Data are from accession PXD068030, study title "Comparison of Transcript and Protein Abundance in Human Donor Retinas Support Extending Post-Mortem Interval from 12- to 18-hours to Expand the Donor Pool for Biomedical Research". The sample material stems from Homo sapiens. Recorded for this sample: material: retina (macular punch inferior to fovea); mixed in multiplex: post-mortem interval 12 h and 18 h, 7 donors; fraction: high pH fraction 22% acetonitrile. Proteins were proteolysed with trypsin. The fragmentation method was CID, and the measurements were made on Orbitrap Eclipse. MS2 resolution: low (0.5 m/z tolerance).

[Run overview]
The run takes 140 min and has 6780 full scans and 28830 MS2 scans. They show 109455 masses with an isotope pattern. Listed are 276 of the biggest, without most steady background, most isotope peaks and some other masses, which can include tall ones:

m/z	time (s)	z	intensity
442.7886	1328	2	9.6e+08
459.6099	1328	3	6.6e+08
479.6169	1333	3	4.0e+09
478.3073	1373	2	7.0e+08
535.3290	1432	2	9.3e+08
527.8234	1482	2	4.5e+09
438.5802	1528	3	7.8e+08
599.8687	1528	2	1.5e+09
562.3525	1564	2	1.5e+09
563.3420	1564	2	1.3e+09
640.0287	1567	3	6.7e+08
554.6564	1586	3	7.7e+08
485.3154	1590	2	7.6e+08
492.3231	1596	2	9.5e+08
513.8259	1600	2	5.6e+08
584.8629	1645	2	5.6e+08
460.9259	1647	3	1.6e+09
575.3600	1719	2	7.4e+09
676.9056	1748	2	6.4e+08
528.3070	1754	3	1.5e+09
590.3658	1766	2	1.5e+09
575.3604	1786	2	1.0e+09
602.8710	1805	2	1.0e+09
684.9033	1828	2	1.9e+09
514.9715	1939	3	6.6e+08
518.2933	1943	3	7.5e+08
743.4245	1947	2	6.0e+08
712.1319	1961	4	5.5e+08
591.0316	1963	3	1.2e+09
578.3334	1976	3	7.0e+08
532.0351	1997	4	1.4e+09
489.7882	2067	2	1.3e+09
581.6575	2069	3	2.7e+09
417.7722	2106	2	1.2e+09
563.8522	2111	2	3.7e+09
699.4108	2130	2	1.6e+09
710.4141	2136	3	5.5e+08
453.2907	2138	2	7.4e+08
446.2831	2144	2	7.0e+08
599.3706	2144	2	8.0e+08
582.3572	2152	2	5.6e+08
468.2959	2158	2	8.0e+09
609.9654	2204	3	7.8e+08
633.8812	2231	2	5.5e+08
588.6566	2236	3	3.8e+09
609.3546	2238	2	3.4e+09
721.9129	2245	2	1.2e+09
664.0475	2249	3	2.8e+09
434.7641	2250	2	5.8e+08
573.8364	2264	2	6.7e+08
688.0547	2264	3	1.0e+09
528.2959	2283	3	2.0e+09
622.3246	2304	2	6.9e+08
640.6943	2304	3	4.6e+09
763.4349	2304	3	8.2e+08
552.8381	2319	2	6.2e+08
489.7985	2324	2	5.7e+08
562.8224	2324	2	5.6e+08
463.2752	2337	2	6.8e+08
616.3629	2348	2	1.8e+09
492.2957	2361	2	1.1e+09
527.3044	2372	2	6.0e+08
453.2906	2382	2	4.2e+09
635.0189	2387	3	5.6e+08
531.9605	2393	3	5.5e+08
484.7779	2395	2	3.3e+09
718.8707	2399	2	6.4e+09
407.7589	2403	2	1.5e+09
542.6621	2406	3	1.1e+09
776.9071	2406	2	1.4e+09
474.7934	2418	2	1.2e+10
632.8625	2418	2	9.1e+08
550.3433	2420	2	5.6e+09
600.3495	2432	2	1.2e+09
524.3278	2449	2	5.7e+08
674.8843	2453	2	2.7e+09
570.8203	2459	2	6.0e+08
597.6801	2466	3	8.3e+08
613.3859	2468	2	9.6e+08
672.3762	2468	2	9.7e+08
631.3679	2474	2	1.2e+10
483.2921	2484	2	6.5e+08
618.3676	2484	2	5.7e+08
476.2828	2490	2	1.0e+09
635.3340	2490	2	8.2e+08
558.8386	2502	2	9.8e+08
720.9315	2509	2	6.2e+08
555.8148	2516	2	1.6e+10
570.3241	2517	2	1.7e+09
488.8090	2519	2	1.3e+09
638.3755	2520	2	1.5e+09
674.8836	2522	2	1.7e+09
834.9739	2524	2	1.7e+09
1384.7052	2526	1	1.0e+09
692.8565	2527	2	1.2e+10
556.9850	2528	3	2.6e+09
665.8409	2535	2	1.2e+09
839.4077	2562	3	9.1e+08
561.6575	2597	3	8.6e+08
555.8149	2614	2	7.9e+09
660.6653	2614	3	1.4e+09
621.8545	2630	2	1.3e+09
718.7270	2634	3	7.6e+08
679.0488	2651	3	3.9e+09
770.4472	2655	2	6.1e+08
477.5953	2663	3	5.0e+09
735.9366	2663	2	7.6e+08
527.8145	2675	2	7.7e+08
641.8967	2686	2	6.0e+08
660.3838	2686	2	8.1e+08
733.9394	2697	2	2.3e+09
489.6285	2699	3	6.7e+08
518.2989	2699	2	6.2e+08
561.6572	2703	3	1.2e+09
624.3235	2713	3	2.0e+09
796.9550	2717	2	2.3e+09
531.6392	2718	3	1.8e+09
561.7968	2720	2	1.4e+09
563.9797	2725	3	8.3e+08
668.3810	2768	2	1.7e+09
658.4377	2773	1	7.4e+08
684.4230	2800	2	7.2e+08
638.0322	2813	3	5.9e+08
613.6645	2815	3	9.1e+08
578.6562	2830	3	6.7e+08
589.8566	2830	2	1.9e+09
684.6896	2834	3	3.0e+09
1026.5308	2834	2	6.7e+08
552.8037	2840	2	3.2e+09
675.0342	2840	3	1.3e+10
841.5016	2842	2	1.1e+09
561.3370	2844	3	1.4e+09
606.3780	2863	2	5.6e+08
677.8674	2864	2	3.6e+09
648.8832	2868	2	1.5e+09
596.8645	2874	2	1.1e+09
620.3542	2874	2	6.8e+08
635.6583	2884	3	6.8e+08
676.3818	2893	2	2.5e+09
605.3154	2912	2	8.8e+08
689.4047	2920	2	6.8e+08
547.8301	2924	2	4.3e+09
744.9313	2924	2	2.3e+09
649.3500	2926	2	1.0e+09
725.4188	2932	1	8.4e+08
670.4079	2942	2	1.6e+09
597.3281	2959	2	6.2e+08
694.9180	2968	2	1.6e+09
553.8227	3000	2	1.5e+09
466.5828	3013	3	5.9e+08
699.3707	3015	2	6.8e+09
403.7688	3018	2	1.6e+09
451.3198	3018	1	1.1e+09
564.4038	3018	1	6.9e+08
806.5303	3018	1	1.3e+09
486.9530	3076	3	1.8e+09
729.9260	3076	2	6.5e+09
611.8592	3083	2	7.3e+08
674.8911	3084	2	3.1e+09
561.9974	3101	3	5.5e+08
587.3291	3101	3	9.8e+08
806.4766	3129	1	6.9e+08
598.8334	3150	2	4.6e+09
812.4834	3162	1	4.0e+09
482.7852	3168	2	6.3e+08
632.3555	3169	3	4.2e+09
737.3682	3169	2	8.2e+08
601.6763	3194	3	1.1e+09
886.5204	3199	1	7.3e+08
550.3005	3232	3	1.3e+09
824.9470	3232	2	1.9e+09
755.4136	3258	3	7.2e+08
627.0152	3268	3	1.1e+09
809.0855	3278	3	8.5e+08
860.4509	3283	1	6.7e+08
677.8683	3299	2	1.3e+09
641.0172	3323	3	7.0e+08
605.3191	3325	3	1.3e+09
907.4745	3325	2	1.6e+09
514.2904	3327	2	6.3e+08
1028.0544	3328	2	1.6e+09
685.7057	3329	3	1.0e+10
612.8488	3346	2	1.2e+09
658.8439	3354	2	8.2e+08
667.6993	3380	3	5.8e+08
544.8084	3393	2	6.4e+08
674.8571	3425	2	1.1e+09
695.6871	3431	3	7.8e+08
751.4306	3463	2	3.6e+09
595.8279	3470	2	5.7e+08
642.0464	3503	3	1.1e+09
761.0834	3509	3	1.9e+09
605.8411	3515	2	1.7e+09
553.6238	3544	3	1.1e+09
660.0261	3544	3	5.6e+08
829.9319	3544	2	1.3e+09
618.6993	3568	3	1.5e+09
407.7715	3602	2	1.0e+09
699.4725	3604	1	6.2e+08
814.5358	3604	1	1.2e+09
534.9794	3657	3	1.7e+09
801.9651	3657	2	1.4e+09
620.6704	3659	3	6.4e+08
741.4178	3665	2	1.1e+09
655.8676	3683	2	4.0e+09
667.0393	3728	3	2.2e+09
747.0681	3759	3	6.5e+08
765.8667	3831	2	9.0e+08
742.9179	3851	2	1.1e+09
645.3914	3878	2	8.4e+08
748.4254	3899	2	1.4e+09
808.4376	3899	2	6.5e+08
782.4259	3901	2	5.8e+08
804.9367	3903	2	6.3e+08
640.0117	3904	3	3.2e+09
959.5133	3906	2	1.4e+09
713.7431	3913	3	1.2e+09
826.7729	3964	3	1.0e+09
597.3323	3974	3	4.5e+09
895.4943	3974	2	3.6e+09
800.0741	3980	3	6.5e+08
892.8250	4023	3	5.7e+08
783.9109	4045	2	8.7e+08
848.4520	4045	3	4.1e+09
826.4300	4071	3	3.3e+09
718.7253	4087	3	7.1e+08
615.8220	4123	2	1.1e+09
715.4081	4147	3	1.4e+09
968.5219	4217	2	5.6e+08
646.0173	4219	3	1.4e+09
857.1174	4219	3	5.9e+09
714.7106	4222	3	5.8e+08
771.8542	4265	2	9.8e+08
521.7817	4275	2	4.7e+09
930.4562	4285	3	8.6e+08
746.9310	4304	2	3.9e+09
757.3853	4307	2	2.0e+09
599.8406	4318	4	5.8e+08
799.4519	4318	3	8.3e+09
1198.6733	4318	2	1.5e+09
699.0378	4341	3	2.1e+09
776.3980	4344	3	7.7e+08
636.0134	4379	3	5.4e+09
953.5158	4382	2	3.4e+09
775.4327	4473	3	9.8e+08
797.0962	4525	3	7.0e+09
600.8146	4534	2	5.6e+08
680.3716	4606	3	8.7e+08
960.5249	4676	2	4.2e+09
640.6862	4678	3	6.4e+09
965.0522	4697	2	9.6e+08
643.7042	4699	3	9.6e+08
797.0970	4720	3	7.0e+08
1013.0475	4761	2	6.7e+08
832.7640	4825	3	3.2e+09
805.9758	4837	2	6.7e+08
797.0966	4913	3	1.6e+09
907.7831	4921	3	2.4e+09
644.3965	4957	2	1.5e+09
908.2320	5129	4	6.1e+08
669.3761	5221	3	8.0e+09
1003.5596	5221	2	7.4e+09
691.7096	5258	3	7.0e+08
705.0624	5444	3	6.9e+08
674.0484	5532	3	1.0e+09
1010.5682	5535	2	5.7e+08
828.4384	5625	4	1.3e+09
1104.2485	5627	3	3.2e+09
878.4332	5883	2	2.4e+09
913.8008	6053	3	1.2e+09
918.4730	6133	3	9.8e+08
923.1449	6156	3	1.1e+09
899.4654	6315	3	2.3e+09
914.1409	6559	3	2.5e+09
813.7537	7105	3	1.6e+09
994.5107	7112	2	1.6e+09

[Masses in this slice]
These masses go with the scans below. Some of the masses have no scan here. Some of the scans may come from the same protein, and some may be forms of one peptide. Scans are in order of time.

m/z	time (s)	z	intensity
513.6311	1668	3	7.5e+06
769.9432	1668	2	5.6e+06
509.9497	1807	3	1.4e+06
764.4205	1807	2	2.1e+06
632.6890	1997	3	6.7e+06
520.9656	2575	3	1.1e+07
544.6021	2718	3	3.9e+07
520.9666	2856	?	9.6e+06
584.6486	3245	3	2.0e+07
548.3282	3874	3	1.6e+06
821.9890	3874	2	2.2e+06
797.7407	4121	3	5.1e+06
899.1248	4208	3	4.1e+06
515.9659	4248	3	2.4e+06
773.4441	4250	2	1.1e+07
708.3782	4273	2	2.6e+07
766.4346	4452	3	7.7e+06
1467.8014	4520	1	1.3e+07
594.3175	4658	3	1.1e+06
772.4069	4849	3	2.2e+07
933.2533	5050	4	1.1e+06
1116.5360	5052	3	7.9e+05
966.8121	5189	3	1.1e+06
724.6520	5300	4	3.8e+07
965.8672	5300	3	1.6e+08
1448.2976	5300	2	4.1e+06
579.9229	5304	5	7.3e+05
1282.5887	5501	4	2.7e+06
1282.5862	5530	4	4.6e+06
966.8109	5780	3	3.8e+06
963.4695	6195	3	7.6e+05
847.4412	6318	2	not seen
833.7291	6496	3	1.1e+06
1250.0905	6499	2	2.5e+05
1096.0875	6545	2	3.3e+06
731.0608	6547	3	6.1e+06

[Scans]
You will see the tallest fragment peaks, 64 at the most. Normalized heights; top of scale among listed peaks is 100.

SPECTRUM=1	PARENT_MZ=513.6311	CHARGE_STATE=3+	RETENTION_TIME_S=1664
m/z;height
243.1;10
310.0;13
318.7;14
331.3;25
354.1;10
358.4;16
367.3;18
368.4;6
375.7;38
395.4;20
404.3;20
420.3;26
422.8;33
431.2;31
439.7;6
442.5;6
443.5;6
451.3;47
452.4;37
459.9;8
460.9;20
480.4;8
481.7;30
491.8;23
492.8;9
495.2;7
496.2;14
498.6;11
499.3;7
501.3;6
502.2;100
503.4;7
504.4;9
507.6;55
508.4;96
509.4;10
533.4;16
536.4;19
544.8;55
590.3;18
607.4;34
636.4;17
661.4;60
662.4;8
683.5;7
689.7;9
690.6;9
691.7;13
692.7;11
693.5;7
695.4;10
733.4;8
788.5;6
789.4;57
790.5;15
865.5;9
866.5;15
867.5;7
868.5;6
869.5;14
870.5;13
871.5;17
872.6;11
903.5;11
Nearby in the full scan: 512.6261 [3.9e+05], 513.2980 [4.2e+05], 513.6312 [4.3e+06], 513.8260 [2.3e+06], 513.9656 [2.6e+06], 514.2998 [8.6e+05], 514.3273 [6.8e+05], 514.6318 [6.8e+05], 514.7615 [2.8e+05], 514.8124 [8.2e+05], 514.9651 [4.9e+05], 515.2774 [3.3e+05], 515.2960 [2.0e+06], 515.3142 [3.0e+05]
Best candidate: [+304.2071]-VEGAQNQGK[+304.2071]
Probability: 0.99
Competing matches: none
Peak labels:
318.7 y3^2
331.3 b4^2
375.7 y4^2
395.4 b5^2
404.3 b1
439.7 y5^2
451.3 y1
508.4 y2
509.4 y2 isotope
533.4 b2
544.8 b8^2
590.3 b3
636.4 y3
661.4 b4
662.4 b4 isotope
733.4 y4-NH3
789.4 b5
790.5 b5 isotope
903.5 b6

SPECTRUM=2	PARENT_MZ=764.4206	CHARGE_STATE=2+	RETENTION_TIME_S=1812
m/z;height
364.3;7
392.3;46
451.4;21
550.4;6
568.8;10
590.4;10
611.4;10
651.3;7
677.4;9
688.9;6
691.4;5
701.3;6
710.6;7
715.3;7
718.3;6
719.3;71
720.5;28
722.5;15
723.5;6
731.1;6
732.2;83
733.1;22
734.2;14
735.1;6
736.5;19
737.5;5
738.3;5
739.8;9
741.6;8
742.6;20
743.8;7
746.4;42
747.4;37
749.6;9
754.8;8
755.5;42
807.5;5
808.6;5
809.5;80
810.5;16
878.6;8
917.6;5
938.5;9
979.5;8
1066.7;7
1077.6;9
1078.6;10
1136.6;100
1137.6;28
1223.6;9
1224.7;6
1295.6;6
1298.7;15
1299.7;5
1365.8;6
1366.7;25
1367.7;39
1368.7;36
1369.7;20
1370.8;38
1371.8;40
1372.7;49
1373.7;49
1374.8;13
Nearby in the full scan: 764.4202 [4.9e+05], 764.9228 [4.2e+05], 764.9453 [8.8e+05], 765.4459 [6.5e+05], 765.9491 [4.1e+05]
Best candidate: [+304.2071]-SPTEPTC[+57.0215]K[+304.2071]
Probability: 0.95
Competing matches: none
Peak labels:
364.3 a1
392.3 b1
451.4 y1
568.8 y7^2
590.4 b3
611.4 y2
691.4 a4
701.3 b4-H2O
719.3 b4
720.5 b4 isotope
755.5 precursor-H2O^2
809.5 y4
810.5 y4 isotope
917.6 b6
938.5 y5
1077.6 b7
1136.6 y7
1137.6 y7 isotope

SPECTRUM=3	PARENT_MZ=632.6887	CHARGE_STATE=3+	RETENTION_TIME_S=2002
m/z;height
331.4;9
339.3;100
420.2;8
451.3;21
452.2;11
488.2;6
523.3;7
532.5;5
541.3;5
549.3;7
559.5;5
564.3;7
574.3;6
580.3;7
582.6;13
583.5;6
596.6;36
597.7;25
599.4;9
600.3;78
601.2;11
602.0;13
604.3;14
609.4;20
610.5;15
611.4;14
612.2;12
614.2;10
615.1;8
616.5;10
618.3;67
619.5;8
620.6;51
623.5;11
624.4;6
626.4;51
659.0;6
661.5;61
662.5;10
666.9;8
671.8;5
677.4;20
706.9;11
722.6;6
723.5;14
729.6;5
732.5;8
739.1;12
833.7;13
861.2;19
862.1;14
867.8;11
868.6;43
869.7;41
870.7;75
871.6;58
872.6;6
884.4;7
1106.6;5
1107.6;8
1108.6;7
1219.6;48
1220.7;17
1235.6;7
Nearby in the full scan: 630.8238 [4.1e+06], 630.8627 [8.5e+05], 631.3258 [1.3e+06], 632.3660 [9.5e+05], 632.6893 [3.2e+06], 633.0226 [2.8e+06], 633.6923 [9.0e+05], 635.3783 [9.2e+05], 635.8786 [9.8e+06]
Best candidate: [+304.2071]-RTDPEC[+57.0215]TAPIK[+304.2071]
Probability: 0.99
Competing matches: none
Peak labels:
331.4 y3^2
339.3 b3^2
451.3 y1
523.3 b6-H2O^2
532.5 b6^2
564.3 y2
582.6 b7^2
609.4 b8-H2O^2
618.3 b8^2
661.5 y3
662.5 y3 isotope
666.9 b9^2
677.4 b3
723.5 b10^2
732.5 y4
833.7 y5
1219.6 y8
1220.7 y8 isotope
1235.6 b8

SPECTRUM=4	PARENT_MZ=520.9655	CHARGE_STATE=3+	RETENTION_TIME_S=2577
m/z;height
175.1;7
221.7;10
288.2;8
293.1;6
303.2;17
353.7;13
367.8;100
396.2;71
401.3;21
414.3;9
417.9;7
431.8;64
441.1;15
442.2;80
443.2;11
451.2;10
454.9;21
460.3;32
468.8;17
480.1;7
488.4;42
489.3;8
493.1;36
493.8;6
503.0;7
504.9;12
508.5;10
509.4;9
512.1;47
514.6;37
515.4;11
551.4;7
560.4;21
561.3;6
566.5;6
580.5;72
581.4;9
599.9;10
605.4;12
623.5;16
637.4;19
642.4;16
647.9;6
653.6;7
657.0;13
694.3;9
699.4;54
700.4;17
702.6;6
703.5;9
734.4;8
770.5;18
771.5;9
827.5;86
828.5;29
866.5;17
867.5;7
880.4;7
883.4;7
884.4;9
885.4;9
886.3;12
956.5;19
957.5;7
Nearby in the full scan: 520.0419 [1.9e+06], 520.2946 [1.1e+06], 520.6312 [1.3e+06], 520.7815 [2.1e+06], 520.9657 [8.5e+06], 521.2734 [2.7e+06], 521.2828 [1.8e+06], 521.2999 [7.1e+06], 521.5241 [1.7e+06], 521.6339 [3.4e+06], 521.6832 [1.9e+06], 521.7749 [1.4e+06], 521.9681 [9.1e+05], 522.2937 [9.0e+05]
Best candidate: [+304.2071]-HYEGAGQILIR
Probability: 0.99
Competing matches: none
Peak labels:
175.1 y1
221.7 b1^2
288.2 y2
303.2 b2^2
367.8 b3^2
396.2 b4^2
401.3 y3
414.3 a1 or y8^2
431.8 b5^2
442.2 b1
443.2 b1 isotope
451.2 b6-H2O^2
460.3 b6^2
551.4 y10-H2O^2
560.4 y10^2
580.5 b8^2
605.4 b2
637.4 b9^2
642.4 y5
699.4 y6
700.4 y6 isotope
734.4 b3
770.5 y7
771.5 y7 isotope
827.5 y8
828.5 y8 isotope
956.5 y9
957.5 y9 isotope

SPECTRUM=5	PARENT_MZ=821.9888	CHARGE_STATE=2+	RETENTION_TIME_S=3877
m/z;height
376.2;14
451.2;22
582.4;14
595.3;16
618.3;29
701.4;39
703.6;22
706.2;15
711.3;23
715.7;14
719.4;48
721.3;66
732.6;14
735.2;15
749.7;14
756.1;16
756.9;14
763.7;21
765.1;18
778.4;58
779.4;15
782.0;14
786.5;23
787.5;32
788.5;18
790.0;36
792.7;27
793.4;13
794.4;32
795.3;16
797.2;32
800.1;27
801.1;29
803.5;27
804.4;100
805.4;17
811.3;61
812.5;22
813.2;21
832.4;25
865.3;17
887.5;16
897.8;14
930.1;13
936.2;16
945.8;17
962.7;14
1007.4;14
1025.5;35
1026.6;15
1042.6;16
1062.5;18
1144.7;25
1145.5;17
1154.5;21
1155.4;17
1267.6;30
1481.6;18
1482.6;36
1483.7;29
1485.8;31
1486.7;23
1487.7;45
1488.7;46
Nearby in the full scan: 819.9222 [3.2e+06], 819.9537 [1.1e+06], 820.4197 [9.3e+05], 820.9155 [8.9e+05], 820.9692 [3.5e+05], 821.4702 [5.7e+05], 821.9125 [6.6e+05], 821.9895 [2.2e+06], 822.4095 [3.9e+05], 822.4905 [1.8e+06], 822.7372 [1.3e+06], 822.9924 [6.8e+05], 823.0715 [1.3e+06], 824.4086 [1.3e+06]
Best candidate: [+304.2071]-ALETIPITPVER
Probability: 0.99
Competing matches: none
Peak labels:
376.2 b1
618.3 b3
701.4 b4-H2O
719.4 b4
794.4 y7-NH3
795.3 y7-NH3 isotope
804.4 a5
811.3 y7
813.2 precursor-H2O^2
832.4 b5
1025.5 y9
1026.6 y9 isotope
1042.6 b7
1154.5 y10
1155.4 y10 isotope
1267.6 y11

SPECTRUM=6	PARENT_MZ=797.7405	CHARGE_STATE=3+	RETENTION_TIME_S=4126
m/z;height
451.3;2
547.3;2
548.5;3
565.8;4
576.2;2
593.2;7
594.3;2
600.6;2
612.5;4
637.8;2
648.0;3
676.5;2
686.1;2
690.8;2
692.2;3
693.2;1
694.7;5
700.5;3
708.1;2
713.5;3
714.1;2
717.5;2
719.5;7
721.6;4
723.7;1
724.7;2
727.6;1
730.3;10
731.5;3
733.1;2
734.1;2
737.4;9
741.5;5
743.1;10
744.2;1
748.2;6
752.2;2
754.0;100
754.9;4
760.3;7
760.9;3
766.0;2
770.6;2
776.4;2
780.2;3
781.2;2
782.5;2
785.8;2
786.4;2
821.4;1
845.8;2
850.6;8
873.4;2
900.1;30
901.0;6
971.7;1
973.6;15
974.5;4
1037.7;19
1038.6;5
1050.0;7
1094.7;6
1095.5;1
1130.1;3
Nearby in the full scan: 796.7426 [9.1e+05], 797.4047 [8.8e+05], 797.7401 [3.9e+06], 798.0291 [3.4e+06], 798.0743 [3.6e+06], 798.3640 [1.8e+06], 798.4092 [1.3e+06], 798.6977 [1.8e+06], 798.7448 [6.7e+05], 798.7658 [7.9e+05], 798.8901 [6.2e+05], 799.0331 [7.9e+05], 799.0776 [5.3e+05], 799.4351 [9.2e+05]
Best candidate: [+304.2071]-DK[+304.2071]NEQAFEEVFQNAN
Probability: 0.99
Competing matches: none
Peak labels:
593.2 y5
594.3 y5 isotope
692.2 y6
693.2 y6 isotope
721.6 b7^2
850.6 b9^2
900.1 b10^2
973.6 b11^2
1037.7 b12^2
1094.7 b13^2
1130.1 b14^2

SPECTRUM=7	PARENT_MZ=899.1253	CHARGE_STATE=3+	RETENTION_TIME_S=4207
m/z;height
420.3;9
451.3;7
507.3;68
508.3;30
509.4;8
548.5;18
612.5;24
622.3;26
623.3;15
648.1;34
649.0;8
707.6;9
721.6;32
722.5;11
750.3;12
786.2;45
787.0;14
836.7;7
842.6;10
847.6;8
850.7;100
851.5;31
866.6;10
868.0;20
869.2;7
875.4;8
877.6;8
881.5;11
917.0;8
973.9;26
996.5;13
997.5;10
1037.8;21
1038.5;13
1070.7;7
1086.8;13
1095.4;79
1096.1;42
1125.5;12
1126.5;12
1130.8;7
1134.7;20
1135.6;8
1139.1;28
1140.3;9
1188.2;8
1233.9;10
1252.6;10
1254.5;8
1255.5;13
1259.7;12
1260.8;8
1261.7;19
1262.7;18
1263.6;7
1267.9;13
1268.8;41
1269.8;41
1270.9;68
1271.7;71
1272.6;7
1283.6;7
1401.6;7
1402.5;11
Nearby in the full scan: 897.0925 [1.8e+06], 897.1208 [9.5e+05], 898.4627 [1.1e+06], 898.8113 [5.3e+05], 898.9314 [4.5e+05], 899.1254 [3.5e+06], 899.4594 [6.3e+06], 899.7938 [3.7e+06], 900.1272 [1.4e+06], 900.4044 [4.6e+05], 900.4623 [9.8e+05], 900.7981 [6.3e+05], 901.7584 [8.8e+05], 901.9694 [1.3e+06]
Against scan 6, the neutral mass is about 304.15 Da heavier. The peaks in common include scan 6's b7^2, b9^2, b11^2 and b12^2. Moved by the same mass: that scan's y6 to 996.5 (y8 here).
Best candidate: [+304.2071]-DK[+304.2071]NEQAFEEVFQN[+0.9840]ANFR
Probability: 0.85
Competing matches: [+304.2071]-DK[+304.2071]NEQAFEEVFQNAN[+0.9840]FR (confidence 0.10)
Peak labels, taking the likeliest candidate:
420.3 b1
507.3 y4
508.3 y4 isotope
548.5 b4^2
612.5 b5^2
622.3 y5
648.1 b6^2
721.6 b7^2
750.3 y6
786.2 b8^2
850.7 b9^2
973.9 b11^2
996.5 y8
997.5 y8 isotope
1037.8 b12^2
1095.4 b13^2
1125.5 y9
1130.8 b14^2
1254.5 y10
1401.6 y11

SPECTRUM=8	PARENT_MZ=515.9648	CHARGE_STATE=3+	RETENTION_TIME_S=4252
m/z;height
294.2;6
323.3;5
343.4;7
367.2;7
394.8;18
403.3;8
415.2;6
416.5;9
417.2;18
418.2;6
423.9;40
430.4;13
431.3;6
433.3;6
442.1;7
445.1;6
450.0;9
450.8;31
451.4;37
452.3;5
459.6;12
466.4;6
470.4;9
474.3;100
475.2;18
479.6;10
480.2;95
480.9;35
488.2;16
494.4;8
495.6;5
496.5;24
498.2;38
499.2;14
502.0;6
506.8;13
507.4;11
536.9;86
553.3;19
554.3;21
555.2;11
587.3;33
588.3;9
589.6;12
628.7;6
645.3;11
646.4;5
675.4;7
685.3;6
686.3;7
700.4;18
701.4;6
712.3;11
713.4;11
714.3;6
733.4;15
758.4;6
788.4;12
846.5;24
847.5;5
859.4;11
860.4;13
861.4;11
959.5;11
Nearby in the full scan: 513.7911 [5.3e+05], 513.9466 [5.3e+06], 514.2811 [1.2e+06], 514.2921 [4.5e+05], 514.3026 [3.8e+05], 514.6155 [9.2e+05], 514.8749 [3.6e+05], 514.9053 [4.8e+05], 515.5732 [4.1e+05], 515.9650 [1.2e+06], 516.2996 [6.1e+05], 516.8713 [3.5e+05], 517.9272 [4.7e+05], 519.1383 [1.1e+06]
Best candidate: [+304.2071]-ELEGILLPSDR
Probability: 0.90
Competing matches: none
Peak labels:
294.2 y5^2
423.9 b5^2
474.3 y4
475.2 y4 isotope
480.2 b6^2
536.9 b7^2
587.3 y5
588.3 y5 isotope
700.4 y6
701.4 y6 isotope
733.4 b4
846.5 b5
847.5 b5 isotope
959.5 b6

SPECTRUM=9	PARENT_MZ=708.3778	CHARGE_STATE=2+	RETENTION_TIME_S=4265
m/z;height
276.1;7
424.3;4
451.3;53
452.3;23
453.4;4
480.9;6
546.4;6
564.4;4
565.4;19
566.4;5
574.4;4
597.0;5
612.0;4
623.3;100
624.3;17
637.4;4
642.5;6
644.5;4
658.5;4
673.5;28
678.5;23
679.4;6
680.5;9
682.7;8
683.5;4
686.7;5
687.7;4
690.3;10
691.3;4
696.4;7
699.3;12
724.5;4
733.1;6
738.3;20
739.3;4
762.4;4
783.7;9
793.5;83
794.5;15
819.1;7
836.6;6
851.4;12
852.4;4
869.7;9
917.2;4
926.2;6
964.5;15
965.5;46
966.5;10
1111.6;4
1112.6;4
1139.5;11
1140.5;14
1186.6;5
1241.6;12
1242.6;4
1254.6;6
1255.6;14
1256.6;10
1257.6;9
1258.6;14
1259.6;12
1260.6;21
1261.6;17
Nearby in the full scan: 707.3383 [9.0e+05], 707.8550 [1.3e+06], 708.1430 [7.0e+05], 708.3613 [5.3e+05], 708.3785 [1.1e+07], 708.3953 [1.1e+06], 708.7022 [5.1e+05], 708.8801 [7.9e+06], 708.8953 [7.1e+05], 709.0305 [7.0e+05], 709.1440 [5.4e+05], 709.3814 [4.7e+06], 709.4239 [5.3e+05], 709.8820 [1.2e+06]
Best candidate: [+304.2071]-FILN[+0.9840]GDFER
Probability: 0.99
Competing matches: none
Peak labels:
424.3 a1
451.3 y3
452.3 b1
453.4 b1 isotope
565.4 b2
623.3 y5
624.3 y5 isotope
678.5 b3
679.4 b3 isotope
699.3 precursor-H2O^2
738.3 y6
739.3 y6 isotope
793.5 b4
794.5 b4 isotope
851.4 y7
852.4 y7 isotope
964.5 y8
965.5 b6
966.5 b6 isotope
1112.6 b7
1241.6 b8
1242.6 b8 isotope

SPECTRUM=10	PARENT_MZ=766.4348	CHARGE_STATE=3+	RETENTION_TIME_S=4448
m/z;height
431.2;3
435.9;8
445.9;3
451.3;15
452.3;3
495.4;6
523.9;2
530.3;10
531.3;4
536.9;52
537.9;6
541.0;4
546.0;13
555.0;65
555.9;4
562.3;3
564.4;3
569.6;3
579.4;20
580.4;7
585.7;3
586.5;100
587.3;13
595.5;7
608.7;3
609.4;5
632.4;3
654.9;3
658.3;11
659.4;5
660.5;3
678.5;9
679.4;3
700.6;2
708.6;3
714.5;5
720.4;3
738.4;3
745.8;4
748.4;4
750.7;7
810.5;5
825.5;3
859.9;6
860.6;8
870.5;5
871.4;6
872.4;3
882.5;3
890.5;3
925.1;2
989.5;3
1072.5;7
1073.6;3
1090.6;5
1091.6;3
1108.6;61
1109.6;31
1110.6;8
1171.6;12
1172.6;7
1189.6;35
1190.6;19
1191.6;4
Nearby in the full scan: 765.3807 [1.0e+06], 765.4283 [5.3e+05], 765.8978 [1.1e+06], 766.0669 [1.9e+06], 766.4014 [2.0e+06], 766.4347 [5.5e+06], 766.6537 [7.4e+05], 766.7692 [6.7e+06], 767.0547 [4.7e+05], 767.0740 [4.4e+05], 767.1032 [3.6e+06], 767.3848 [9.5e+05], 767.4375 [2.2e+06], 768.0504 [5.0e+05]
Best candidate: [+304.2071]-VEVEEVTVPEGFVQK[+304.2071]
Probability: 0.99
Competing matches: none
Peak labels:
451.3 y1
452.3 y1 isotope
536.9 b7-H2O^2
546.0 b7^2 or y7-H2O^2
555.0 y7^2
562.3 y2-NH3
579.4 y2
580.4 y2 isotope
586.5 b8-H2O^2
632.4 b3
654.9 y9^2
678.5 y3
679.4 y3 isotope
825.5 y4
882.5 y5
890.5 b5
989.5 b6
1072.5 b7-H2O
1073.6 b7-H2O isotope
1090.6 b7
1108.6 y7
1109.6 y7 isotope
1171.6 b8-H2O
1172.6 b8-H2O isotope
1189.6 b8
1190.6 b8 isotope

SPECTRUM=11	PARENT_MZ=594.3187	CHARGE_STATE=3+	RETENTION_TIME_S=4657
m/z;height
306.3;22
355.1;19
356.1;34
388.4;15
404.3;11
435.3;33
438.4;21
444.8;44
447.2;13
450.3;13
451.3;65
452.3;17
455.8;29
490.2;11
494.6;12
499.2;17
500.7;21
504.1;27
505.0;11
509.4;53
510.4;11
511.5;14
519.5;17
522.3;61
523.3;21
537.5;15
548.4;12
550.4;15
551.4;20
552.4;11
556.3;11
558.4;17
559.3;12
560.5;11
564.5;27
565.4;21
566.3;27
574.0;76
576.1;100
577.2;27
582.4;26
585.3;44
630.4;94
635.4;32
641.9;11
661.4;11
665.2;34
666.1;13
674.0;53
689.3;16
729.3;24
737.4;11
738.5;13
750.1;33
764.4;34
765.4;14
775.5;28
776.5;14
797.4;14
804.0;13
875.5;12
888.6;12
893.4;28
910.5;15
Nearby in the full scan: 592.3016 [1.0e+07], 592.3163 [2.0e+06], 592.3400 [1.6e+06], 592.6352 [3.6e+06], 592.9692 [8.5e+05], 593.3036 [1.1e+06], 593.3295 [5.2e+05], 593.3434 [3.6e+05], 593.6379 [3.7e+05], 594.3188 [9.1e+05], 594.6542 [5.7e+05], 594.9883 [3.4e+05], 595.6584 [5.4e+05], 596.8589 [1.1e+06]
Best candidate: [+304.2071]-VGSLNLEELSEMR
Probability: 0.99
Competing matches: none
Peak labels:
306.3 y2
404.3 b1
435.3 y3
444.8 b6^2
447.2 y7^2
504.1 y8^2
509.4 b7^2
522.3 y4
523.3 y4 isotope
548.4 b3
574.0 b8^2
630.4 b9^2
635.4 y5
661.4 b4
674.0 b10^2
689.3 y12^2
738.5 b11^2
764.4 y6
765.4 y6 isotope
775.5 b5
776.5 b5 isotope
804.0 b12^2
888.6 b6
893.4 y7

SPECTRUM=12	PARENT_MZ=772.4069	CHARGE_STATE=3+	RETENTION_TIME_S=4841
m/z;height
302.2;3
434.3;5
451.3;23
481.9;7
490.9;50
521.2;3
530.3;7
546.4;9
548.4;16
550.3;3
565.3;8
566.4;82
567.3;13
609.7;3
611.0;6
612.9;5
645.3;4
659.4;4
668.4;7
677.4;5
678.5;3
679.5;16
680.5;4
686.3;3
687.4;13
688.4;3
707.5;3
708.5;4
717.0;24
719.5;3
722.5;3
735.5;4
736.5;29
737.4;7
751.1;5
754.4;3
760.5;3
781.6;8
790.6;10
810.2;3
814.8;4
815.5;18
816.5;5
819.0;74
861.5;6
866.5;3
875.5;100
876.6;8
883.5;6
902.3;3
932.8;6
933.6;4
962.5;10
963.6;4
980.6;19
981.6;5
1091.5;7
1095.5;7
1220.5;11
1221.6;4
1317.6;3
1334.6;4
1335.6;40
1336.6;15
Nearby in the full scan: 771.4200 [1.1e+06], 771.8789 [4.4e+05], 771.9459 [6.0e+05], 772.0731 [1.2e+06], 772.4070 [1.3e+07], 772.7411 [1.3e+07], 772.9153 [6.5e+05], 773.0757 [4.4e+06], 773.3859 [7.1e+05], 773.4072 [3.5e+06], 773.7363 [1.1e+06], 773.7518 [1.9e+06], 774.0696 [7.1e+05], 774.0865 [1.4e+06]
Best candidate: [+304.2071]-EGPVQFEEDPFGLDK[+304.2071]
Probability: 0.99
Competing matches: none
Peak labels:
451.3 y1
490.9 y6^2
546.4 b7^2
548.4 y7^2 or y2-H2O
566.4 y2
567.3 y2 isotope
611.0 b8^2
612.9 y8^2
677.4 y9^2
679.5 y3
680.5 y3 isotope
687.4 b4
688.4 b4 isotope
717.0 b10^2
719.5 y4-NH3
736.5 y4
737.4 y4 isotope
751.1 y10^2
790.6 b11^2
815.5 b5
816.5 b5 isotope
819.0 b12^2
875.5 b13^2
883.5 y5
962.5 b6
980.6 y6
981.6 y6 isotope
1091.5 b7
1095.5 y7
1220.5 b8
1221.6 b8 isotope
1335.6 b9
1336.6 b9 isotope

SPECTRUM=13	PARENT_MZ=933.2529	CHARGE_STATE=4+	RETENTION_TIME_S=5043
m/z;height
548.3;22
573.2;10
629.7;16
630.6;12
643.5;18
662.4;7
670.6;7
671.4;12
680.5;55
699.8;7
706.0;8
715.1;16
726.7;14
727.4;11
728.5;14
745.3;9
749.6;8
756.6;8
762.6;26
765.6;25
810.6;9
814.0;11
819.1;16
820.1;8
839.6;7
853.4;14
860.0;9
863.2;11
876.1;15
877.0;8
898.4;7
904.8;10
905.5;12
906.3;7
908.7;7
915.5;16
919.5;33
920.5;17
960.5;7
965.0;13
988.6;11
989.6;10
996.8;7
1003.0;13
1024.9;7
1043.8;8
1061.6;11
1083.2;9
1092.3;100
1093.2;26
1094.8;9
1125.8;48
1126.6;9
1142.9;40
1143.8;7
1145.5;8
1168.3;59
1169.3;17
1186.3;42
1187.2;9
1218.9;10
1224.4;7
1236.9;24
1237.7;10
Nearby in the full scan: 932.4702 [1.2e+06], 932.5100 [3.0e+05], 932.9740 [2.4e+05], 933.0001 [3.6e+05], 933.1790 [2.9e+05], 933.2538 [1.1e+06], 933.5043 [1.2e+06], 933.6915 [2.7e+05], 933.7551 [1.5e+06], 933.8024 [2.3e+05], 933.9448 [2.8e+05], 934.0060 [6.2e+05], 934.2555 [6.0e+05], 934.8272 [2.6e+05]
Best candidate: [+304.2071]-VEEQEPELTSTPNFVVEVIK[+304.2071]N[+0.9840]DDGK[+304.2071]
Probability: 0.90
Competing matches: none
Peak labels:
643.5 y6^2
662.4 b3
680.5 b9^2
699.8 y7^2
749.6 y8^2
814.0 b12-H2O^2 or y9^2
853.4 y5
919.5 b5
920.5 b5 isotope
1003.0 b15^2
1043.8 y13^2 or b16-H2O^2
1092.3 y14^2
1142.9 y15^2
1145.5 b7
1186.3 y16^2
1236.9 y17^2

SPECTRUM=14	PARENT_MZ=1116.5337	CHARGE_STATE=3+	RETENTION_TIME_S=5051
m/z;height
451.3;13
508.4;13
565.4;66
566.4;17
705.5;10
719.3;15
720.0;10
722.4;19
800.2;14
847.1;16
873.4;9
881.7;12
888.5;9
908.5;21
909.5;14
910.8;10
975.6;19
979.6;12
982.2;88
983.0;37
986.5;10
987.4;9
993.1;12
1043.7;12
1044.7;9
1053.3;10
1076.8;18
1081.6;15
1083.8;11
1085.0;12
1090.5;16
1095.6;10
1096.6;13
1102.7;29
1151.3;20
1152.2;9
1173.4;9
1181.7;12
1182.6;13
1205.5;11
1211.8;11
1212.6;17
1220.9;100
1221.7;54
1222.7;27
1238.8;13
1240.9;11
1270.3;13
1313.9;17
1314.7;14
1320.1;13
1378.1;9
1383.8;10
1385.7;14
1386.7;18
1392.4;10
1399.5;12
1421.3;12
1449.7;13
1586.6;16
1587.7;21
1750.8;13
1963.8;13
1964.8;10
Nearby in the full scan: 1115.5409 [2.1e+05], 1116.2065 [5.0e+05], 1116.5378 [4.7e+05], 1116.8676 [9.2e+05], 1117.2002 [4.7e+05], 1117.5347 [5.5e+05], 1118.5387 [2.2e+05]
Best candidate: [+304.2071]-GM[+15.9949]DSGFAGGEDEIYNVYDQAWR[+0.9840]GGK[+304.2071]
Probability: 0.90
Competing matches: none
Peak labels:
451.3 y1
508.4 y2
565.4 y3
566.4 y3 isotope
705.5 y4-NH3
722.4 y4
800.2 y11^2
881.7 y12^2
908.5 y5
909.5 y5 isotope
979.6 y6
982.2 b16^2
986.5 b7
1181.7 y18^2
1220.9 b20^2
1222.7 y8
1313.9 b21^2
1385.7 y9
1392.4 b22^2
1586.6 b13

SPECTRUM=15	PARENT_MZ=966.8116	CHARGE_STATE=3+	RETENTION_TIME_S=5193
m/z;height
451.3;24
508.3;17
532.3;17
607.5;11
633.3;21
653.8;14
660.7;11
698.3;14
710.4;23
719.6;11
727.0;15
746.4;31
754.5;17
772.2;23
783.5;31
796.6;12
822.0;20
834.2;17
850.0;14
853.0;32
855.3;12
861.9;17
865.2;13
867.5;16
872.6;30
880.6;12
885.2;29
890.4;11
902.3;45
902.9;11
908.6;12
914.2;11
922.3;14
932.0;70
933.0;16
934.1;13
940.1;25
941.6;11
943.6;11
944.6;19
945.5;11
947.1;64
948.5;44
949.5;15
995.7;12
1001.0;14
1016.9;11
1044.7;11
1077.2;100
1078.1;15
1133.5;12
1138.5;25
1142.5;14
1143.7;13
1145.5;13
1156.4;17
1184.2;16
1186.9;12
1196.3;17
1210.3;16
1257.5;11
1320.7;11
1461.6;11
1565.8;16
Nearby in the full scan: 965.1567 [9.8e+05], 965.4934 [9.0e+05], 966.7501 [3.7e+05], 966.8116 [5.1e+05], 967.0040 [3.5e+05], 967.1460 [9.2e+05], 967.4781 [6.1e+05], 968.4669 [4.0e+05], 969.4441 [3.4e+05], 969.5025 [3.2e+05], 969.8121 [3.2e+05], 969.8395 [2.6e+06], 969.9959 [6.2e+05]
Best candidate: [+304.2071]-LNEDMAC[+57.0215]SVAGITSDANVLTN[+0.9840]ELR
Probability: 0.75
Competing matches: anything else (confidence 0.25)
Peak labels:
532.3 b2 or y4
633.3 y5
746.4 y6
783.5 b12^2
834.2 b13^2
890.4 b5-NH3
1077.2 b18^2
1133.5 b19^2
1138.5 b7
1145.5 y10
1184.2 y22^2 or b20^2
1565.8 b12

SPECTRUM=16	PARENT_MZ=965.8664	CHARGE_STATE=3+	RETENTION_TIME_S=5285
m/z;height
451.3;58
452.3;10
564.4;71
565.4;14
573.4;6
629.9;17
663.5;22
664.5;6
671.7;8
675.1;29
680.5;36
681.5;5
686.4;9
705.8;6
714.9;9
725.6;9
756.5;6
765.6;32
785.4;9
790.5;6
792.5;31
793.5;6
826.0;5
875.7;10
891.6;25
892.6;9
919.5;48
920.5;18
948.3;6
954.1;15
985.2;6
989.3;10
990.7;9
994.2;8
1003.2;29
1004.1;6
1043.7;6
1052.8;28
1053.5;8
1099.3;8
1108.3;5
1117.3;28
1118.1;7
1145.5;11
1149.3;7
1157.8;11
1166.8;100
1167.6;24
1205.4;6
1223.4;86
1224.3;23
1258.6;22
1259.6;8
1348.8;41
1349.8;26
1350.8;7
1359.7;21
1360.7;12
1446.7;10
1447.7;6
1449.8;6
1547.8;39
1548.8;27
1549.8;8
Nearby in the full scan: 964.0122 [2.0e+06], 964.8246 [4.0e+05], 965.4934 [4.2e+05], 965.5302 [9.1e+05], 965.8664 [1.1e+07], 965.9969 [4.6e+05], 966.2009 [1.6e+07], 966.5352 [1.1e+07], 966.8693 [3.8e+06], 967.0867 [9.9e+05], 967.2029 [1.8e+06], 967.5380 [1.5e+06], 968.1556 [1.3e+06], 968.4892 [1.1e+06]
Relative to scan 13, the neutral mass is about 834.41 Da lighter. The peaks in common include that scan's b5, b7, b9^2 and b15^2. Moved by the same mass, divided by the ion's charge: scan 13's y14^2 to 675.1 (y9^2 here), y15^2 to 725.6 (y10^2 here).
Best candidate: [+304.2071]-VEEQEPELTSTPNFVVEVIK[+304.2071]
Probability: 0.99
Competing matches: none
Peak labels:
451.3 y1
452.3 y1 isotope
564.4 y2
565.4 y2 isotope
573.4 b7^2
629.9 b8^2
663.5 y3
664.5 y3 isotope
675.1 y9^2
680.5 b9^2
714.9 b10-H2O^2
725.6 y10^2
765.6 b11-H2O^2
790.5 b4
792.5 y4
793.5 y4 isotope
891.6 y5
892.6 y5 isotope
919.5 b5
920.5 b5 isotope
989.3 y15^2
990.7 y6
994.2 b15-H2O^2
1003.2 b15^2
1043.7 b16-H2O^2
1052.8 b16^2
1117.3 b17^2
1145.5 b7
1157.8 b18-H2O^2
1166.8 b18^2
1223.4 b19^2
1258.6 b8
1259.6 b8 isotope
1348.8 y9
1349.8 y9 isotope
1359.7 b9
1360.7 b9 isotope
1446.7 b10
1447.7 b10 isotope
1449.8 y10
1547.8 b11
1548.8 b11 isotope

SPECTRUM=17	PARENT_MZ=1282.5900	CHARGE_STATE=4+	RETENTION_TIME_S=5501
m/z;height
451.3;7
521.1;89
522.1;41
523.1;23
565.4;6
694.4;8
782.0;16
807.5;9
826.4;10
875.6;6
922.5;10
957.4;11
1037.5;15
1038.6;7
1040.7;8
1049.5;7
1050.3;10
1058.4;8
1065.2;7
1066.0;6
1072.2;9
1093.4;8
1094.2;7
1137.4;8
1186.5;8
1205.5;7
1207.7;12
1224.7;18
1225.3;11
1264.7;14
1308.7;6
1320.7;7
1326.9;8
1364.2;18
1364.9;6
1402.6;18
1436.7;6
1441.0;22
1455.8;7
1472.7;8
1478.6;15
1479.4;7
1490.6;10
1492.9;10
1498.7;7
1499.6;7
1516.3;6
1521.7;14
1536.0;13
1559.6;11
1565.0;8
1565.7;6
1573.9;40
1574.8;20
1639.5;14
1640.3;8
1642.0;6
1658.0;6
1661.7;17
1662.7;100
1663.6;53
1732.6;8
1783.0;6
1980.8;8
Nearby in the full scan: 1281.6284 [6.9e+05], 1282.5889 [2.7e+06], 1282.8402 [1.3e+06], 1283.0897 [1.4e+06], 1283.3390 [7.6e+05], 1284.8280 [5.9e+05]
Best candidate: [+304.2071]-NDYEMTFNNETSVMPC[+57.0215]EDDHHLPTVQFDFTGIDDLENK[+304.2071] selected as M+1
Probability: 0.98
Competing matches: none
Peak labels:
451.3 y1
565.4 y2
694.4 y3
782.0 b10^2
807.5 y4
826.4 b4
922.5 y5
957.4 b5
1037.5 y6
1038.6 y6 isotope
1049.5 y24^3
1058.4 b6
1072.2 y16^2
1093.4 y25^3
1137.4 b26^3
1186.5 b27^3
1205.5 b7
1207.7 y8
1224.7 b28^3
1308.7 y9
1364.2 b32^3
1402.6 b33^3
1441.0 b34^3
1455.8 y10
1478.6 b35^3
1492.9 b22^2
1516.3 y23-H2O^2
1521.7 b36^3
1559.6 b37^3
1573.9 y24^2
1639.5 y25^2
1732.6 y27^2
1783.0 y28^2
1980.8 b14

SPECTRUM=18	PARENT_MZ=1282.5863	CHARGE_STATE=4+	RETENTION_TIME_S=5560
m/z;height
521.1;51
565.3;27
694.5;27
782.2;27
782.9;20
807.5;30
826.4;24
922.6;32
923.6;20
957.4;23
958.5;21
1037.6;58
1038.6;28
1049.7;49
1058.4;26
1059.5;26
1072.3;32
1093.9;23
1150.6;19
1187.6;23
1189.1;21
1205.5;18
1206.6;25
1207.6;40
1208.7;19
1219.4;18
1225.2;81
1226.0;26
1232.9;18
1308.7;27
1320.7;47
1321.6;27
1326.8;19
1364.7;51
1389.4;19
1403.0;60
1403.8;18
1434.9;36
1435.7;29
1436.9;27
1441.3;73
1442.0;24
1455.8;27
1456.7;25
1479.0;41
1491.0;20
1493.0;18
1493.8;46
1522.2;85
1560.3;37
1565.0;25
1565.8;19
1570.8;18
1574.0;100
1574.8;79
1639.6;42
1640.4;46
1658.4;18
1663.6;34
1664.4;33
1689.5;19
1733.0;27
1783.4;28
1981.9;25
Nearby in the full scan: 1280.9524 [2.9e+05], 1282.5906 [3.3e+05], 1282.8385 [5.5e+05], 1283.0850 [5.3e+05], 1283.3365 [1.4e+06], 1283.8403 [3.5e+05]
Best candidate: [+304.2071]-NDYEMTFN[+0.9840]NETSVMPC[+57.0215]EDDHHLPTVQFDFTGIDDLENK[+304.2071]
Probability: 0.40
Competing matches: [+304.2071]-NDYEMTFNNETSVMPC[+57.0215]EDDHHLPTVQFDFTGIDDLENK[+304.2071] selected as M+1 (confidence 0.25); [+304.2071]-NDYEMTFNN[+0.9840]ETSVMPC[+57.0215]EDDHHLPTVQFDFTGIDDLENK[+304.2071] (confidence 0.20); anything else (confidence 0.15)
Peak labels, taking the likeliest candidate:
565.3 y2
694.5 y3
807.5 y4
826.4 b4
922.6 y5
923.6 y5 isotope
957.4 b5
1037.6 y6
1038.6 y6 isotope
1049.7 y24^3
1058.4 b6
1072.3 y16^2
1150.6 y7
1187.6 b7-H2O
1189.1 y28^3
1205.5 b7
1207.6 y8
1208.7 y8 isotope
1225.2 b28^3
1308.7 y9
1320.7 b8
1321.6 b8 isotope
1326.8 b31^3
1364.7 b32^3
1403.0 b33^3
1434.9 y34^3
1441.3 b34^3
1455.8 y10
1456.7 y10 isotope
1479.0 b35^3
1493.0 b22^2
1570.8 y11
1574.0 y24^2
1639.6 y25^2
1981.9 b14

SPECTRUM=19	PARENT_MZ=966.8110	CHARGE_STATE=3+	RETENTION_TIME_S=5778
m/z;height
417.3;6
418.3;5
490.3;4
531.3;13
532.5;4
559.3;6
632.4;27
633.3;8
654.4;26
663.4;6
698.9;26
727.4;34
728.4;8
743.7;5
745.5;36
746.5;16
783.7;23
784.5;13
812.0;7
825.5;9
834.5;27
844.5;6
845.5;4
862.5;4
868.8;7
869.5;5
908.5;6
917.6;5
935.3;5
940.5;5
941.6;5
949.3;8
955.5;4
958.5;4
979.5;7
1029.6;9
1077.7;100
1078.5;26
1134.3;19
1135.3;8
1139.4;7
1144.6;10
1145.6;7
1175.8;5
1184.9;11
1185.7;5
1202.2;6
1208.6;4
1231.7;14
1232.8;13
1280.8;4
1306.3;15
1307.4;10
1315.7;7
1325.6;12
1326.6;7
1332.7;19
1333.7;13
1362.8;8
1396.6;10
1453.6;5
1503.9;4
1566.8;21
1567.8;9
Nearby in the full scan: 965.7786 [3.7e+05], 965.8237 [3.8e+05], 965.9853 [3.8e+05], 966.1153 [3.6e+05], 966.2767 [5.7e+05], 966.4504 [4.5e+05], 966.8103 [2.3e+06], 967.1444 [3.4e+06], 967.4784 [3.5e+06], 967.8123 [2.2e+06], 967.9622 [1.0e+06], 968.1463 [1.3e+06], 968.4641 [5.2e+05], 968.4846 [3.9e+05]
Best candidate: [+304.2071]-LN[+0.9840]EDMAC[+57.0215]SVAGITSDANVLTNELR
Probability: 0.80
Competing matches: anything else (confidence 0.20)
Peak labels:
417.3 y3
531.3 y4
532.5 y4 isotope
632.4 y5
633.3 y5 isotope
698.9 b10^2
727.4 y6-H2O or b11^2
745.5 y6
746.5 y6 isotope
783.7 b12^2
825.5 b13-H2O^2
834.5 b13^2
844.5 y7
845.5 y7 isotope
908.5 b5
940.5 y8-H2O
958.5 y8
979.5 b6
1029.6 y9
1077.7 b18^2
1134.3 b19^2
1139.4 b7
1144.6 y10
1145.6 y10 isotope
1184.9 b20^2
1208.6 b8-H2O
1231.7 y11
1232.8 y11 isotope
1306.3 b22^2
1315.7 y12-NH3
1325.6 b9
1326.6 b9 isotope
1332.7 y12
1333.7 y12 isotope
1362.8 b23^2
1396.6 b10
1453.6 b11
1566.8 b12
1567.8 b12 isotope

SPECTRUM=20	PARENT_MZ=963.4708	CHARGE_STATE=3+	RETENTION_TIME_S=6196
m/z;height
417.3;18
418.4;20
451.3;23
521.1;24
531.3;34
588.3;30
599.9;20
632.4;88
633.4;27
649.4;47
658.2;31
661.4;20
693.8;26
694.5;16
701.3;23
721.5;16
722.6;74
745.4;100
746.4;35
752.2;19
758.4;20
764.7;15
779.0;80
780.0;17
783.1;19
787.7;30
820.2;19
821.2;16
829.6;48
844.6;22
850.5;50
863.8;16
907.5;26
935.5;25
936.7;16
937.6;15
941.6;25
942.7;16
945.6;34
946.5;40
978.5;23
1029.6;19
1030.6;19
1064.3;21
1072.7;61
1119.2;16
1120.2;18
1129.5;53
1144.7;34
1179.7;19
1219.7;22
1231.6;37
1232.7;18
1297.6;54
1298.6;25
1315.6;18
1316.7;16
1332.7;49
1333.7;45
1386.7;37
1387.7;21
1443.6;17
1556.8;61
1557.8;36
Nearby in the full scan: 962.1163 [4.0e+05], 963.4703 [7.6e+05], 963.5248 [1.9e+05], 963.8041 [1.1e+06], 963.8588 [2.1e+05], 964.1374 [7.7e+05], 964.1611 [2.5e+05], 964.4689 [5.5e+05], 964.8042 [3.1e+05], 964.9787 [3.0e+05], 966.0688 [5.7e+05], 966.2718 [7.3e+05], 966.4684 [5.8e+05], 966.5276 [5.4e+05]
Best candidate: [+304.2071]-LNEDMAC[+47.9847]SVAGITSDANVLTNELR
Probability: 0.85
Competing matches: anything else (confidence 0.15)
Peak labels:
417.3 y3
418.4 b1
531.3 y4
632.4 y5
633.4 y5 isotope
661.4 b3
745.4 y6
746.4 y6 isotope
752.2 y14^2
758.4 b4-H2O
779.0 b12^2
787.7 y15^2
829.6 b13^2
844.6 y7
907.5 b5
941.6 y8-NH3
942.7 y8-NH3 isotope
978.5 b6
1029.6 y9
1072.7 b18^2
1120.2 b19-H2O^2
1129.5 b7 or b19^2
1144.7 y10
1179.7 b20^2
1231.6 y11
1232.7 y11 isotope
1297.6 b9-H2O
1315.6 b9
1316.7 b9 isotope
1332.7 y12
1333.7 y12 isotope
1386.7 b10
1387.7 b10 isotope
1443.6 b11
1556.8 b12
1557.8 b12 isotope

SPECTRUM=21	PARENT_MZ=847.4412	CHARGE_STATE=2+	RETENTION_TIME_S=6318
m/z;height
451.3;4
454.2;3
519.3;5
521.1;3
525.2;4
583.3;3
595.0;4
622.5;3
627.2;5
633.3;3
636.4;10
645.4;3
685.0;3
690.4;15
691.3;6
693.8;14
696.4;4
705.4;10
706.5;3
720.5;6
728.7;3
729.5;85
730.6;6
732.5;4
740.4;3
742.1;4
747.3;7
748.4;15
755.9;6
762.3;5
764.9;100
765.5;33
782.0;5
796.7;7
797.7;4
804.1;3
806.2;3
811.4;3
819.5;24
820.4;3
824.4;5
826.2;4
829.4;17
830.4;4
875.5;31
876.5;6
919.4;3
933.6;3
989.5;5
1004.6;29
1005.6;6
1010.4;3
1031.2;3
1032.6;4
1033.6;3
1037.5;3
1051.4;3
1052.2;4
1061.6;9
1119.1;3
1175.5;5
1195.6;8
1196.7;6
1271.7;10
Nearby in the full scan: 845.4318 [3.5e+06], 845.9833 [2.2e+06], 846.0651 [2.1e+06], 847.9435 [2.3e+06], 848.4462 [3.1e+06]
Best candidate: [+304.2071]-DVWGIEGPIDAAF
Probability: 0.99
Competing matches: none
Peak labels:
519.3 b2
633.3 y6
690.4 y7
691.3 y7 isotope
705.4 b3
706.5 b3 isotope
762.3 b4
819.5 y8
820.4 y8 isotope
875.5 b5
876.5 b5 isotope
989.5 y10
1004.6 b6
1005.6 b6 isotope
1061.6 b7
1175.5 y11
1271.7 b9

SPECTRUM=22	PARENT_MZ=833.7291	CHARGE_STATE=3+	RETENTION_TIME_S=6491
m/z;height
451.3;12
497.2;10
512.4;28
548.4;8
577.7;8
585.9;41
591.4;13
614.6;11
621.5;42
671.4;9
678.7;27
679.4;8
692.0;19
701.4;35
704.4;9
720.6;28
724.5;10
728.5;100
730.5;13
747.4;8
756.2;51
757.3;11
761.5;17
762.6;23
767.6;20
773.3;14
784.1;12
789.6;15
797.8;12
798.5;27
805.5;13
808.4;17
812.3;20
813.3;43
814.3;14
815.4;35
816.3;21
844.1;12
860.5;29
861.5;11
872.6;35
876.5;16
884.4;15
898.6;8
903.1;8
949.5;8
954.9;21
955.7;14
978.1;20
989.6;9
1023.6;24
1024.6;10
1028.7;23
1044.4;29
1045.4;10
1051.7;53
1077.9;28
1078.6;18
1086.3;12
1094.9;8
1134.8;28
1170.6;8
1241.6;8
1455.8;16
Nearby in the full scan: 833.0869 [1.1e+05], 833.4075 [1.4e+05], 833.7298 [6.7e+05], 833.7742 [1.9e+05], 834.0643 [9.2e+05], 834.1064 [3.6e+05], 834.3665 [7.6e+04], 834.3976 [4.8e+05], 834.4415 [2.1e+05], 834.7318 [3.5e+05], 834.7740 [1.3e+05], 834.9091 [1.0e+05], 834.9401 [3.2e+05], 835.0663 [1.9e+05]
Best candidate: [+304.2071]-EAELLYFADVC[+57.0215]AGPGGFSEY
Probability: 0.90
Competing matches: none
Peak labels:
585.9 b7^2
621.5 b8^2
728.5 b10^2
747.4 b4
756.2 y7
757.3 y7 isotope
808.4 b11^2
813.3 y8
814.3 y8 isotope
844.1 b12^2
860.5 b5
861.5 b5 isotope
872.6 b13^2
884.4 y9
949.5 b15^2
978.1 b16^2
1023.6 b6
1024.6 b6 isotope
1044.4 y10
1045.4 y10 isotope
1051.7 b17^2
1094.9 b18^2
1170.6 b7
1241.6 b8
1455.8 b10

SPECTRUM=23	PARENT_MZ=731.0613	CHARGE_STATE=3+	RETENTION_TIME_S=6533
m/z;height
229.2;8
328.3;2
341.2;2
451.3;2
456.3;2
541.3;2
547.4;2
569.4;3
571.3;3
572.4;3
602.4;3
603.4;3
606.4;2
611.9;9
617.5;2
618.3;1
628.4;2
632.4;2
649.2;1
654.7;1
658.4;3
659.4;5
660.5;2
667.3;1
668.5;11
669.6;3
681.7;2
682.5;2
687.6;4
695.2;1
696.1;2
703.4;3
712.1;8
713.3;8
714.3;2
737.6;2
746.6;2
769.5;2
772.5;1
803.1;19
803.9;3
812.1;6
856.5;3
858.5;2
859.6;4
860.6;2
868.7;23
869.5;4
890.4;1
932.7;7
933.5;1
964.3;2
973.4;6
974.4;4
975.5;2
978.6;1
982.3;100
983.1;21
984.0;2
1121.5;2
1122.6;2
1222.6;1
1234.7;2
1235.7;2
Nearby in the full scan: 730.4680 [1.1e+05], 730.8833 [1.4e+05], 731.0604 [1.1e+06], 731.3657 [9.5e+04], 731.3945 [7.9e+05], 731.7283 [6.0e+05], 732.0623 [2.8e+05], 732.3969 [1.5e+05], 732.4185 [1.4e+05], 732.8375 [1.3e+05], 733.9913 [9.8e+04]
Best candidate: [+304.2071]-TSIEDQDELSSLLQVPL
Probability: 0.90
Competing matches: none
Peak labels:
229.2 y2
328.3 y3
569.4 y5
606.4 b3
611.9 b8^2
659.4 b9-H2O^2
668.5 b9^2
682.5 y6
712.1 b10^2
803.1 b12-H2O^2
812.1 b12^2
856.5 y8
859.6 b13-H2O^2
868.7 b13^2
932.7 b14^2
982.3 b15^2

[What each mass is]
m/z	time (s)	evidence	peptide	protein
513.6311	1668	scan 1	[+304.2071]-VEGAQNQGK[+304.2071]	RRBP1
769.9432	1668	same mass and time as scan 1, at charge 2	[+304.2071]-VEGAQNQGK[+304.2071]	RRBP1
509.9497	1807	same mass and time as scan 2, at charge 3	[+304.2071]-SPTEPTC[+57.0215]K[+304.2071]	BLTP1
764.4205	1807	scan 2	[+304.2071]-SPTEPTC[+57.0215]K[+304.2071]	BLTP1
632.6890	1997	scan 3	[+304.2071]-RTDPEC[+57.0215]TAPIK[+304.2071]	CMTR1
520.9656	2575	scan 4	[+304.2071]-HYEGAGQILIR	FCSK
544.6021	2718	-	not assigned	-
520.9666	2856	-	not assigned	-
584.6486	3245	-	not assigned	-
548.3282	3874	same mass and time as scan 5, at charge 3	[+304.2071]-ALETIPITPVER	BLTP1
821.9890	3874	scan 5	[+304.2071]-ALETIPITPVER	BLTP1
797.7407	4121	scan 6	[+304.2071]-DK[+304.2071]NEQAFEEVFQNAN	RPA1
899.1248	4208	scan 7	[+304.2071]-DK[+304.2071]NEQAFEEVFQN[+0.9840]ANFR (site uncertain)	RPA1
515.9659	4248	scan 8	[+304.2071]-ELEGILLPSDR	OS9
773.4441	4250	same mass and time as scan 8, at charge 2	[+304.2071]-ELEGILLPSDR	OS9
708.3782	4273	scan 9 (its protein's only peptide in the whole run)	[+304.2071]-FILN[+0.9840]GDFER	CNTNAP1 (rests on one peptide)
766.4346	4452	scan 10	[+304.2071]-VEVEEVTVPEGFVQK[+304.2071]	FCSK
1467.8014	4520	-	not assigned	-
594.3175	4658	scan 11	[+304.2071]-VGSLNLEELSEMR	OS9
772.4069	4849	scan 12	[+304.2071]-EGPVQFEEDPFGLDK[+304.2071]	SNW1
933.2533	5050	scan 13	[+304.2071]-VEEQEPELTSTPNFVVEVIK[+304.2071]N[+0.9840]DDGK[+304.2071]	C1QBP
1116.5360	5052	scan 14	[+304.2071]-GM[+15.9949]DSGFAGGEDEIYNVYDQAWR[+0.9840]GGK[+304.2071]	SNW1
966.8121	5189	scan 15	[+304.2071]-LNEDMAC[+57.0215]SVAGITSDANVLTN[+0.9840]ELR (uncertain)	PSMA4, if the peptide is right
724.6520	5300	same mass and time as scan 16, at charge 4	[+304.2071]-VEEQEPELTSTPNFVVEVIK[+304.2071]	C1QBP
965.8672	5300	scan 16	[+304.2071]-VEEQEPELTSTPNFVVEVIK[+304.2071]	C1QBP
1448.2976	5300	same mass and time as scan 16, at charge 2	[+304.2071]-VEEQEPELTSTPNFVVEVIK[+304.2071]	C1QBP
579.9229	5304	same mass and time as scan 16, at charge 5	[+304.2071]-VEEQEPELTSTPNFVVEVIK[+304.2071]	C1QBP
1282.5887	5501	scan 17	[+304.2071]-NDYEMTFNNETSVMPC[+57.0215]EDDHHLPTVQFDFTGIDDLENK[+304.2071] selected as M+1	RPA1
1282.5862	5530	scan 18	[+304.2071]-NDYEMTFN[+0.9840]NETSVMPC[+57.0215]EDDHHLPTVQFDFTGIDDLENK[+304.2071] (modification uncertain)	RPA1
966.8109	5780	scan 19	[+304.2071]-LN[+0.9840]EDMAC[+57.0215]SVAGITSDANVLTNELR (uncertain)	PSMA4, if the peptide is right
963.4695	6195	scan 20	[+304.2071]-LNEDMAC[+47.9847]SVAGITSDANVLTNELR	PSMA4
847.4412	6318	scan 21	[+304.2071]-DVWGIEGPIDAAF	VTN
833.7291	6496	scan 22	[+304.2071]-EAELLYFADVC[+57.0215]AGPGGFSEY	CMTR1
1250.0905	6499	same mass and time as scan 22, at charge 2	[+304.2071]-EAELLYFADVC[+57.0215]AGPGGFSEY	CMTR1
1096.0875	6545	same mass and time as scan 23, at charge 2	[+304.2071]-TSIEDQDELSSLLQVPL	EIF6
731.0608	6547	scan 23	[+304.2071]-TSIEDQDELSSLLQVPL	EIF6

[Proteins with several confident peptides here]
- Scans 2 and 5: 2 peptides of Bridge-like lipid transfer protein family member 1 (BLTP1, Q2LD37). These scans cover residues 2737-2744 and 3989-4000 of its 5005 residues.
- Scans 3 and 22: 2 peptides of Cap-specific mRNA (nucleoside-2'-O-)-methyltransferase 1 (CMTR1, Q8N1G2). These scans cover residues 4-14 and 267-286 of its 835 residues.
- Scans 4 and 10: 2 peptides of L-fucose kinase (FCSK, Q8N0W3). These scans cover residues 673-683 and 908-922 of its 1084 residues.
- Scans 6, 7, 17 and 18: 3 peptides of Replication protein A 70 kDa DNA-binding subunit (RPA1, P27694). These scans cover residues 274-311 and 552-568 of its 616 residues.
- Scans 8 and 11: 2 peptides of Protein OS-9 (OS9, Q13438). These scans cover residues 28-40 and 439-449 of its 667 residues.
- Scans 12 and 14: 2 peptides of SNW domain-containing protein 1 (SNW1, Q13573). These scans cover residues 417-441 and 489-503 of its 536 residues.
- Scans 13 and 16: 2 peptides of Complement component 1 Q subcomponent-binding protein, mitochondrial (C1QBP, Q07021). These scans cover residues 155-179 of its 282 residues.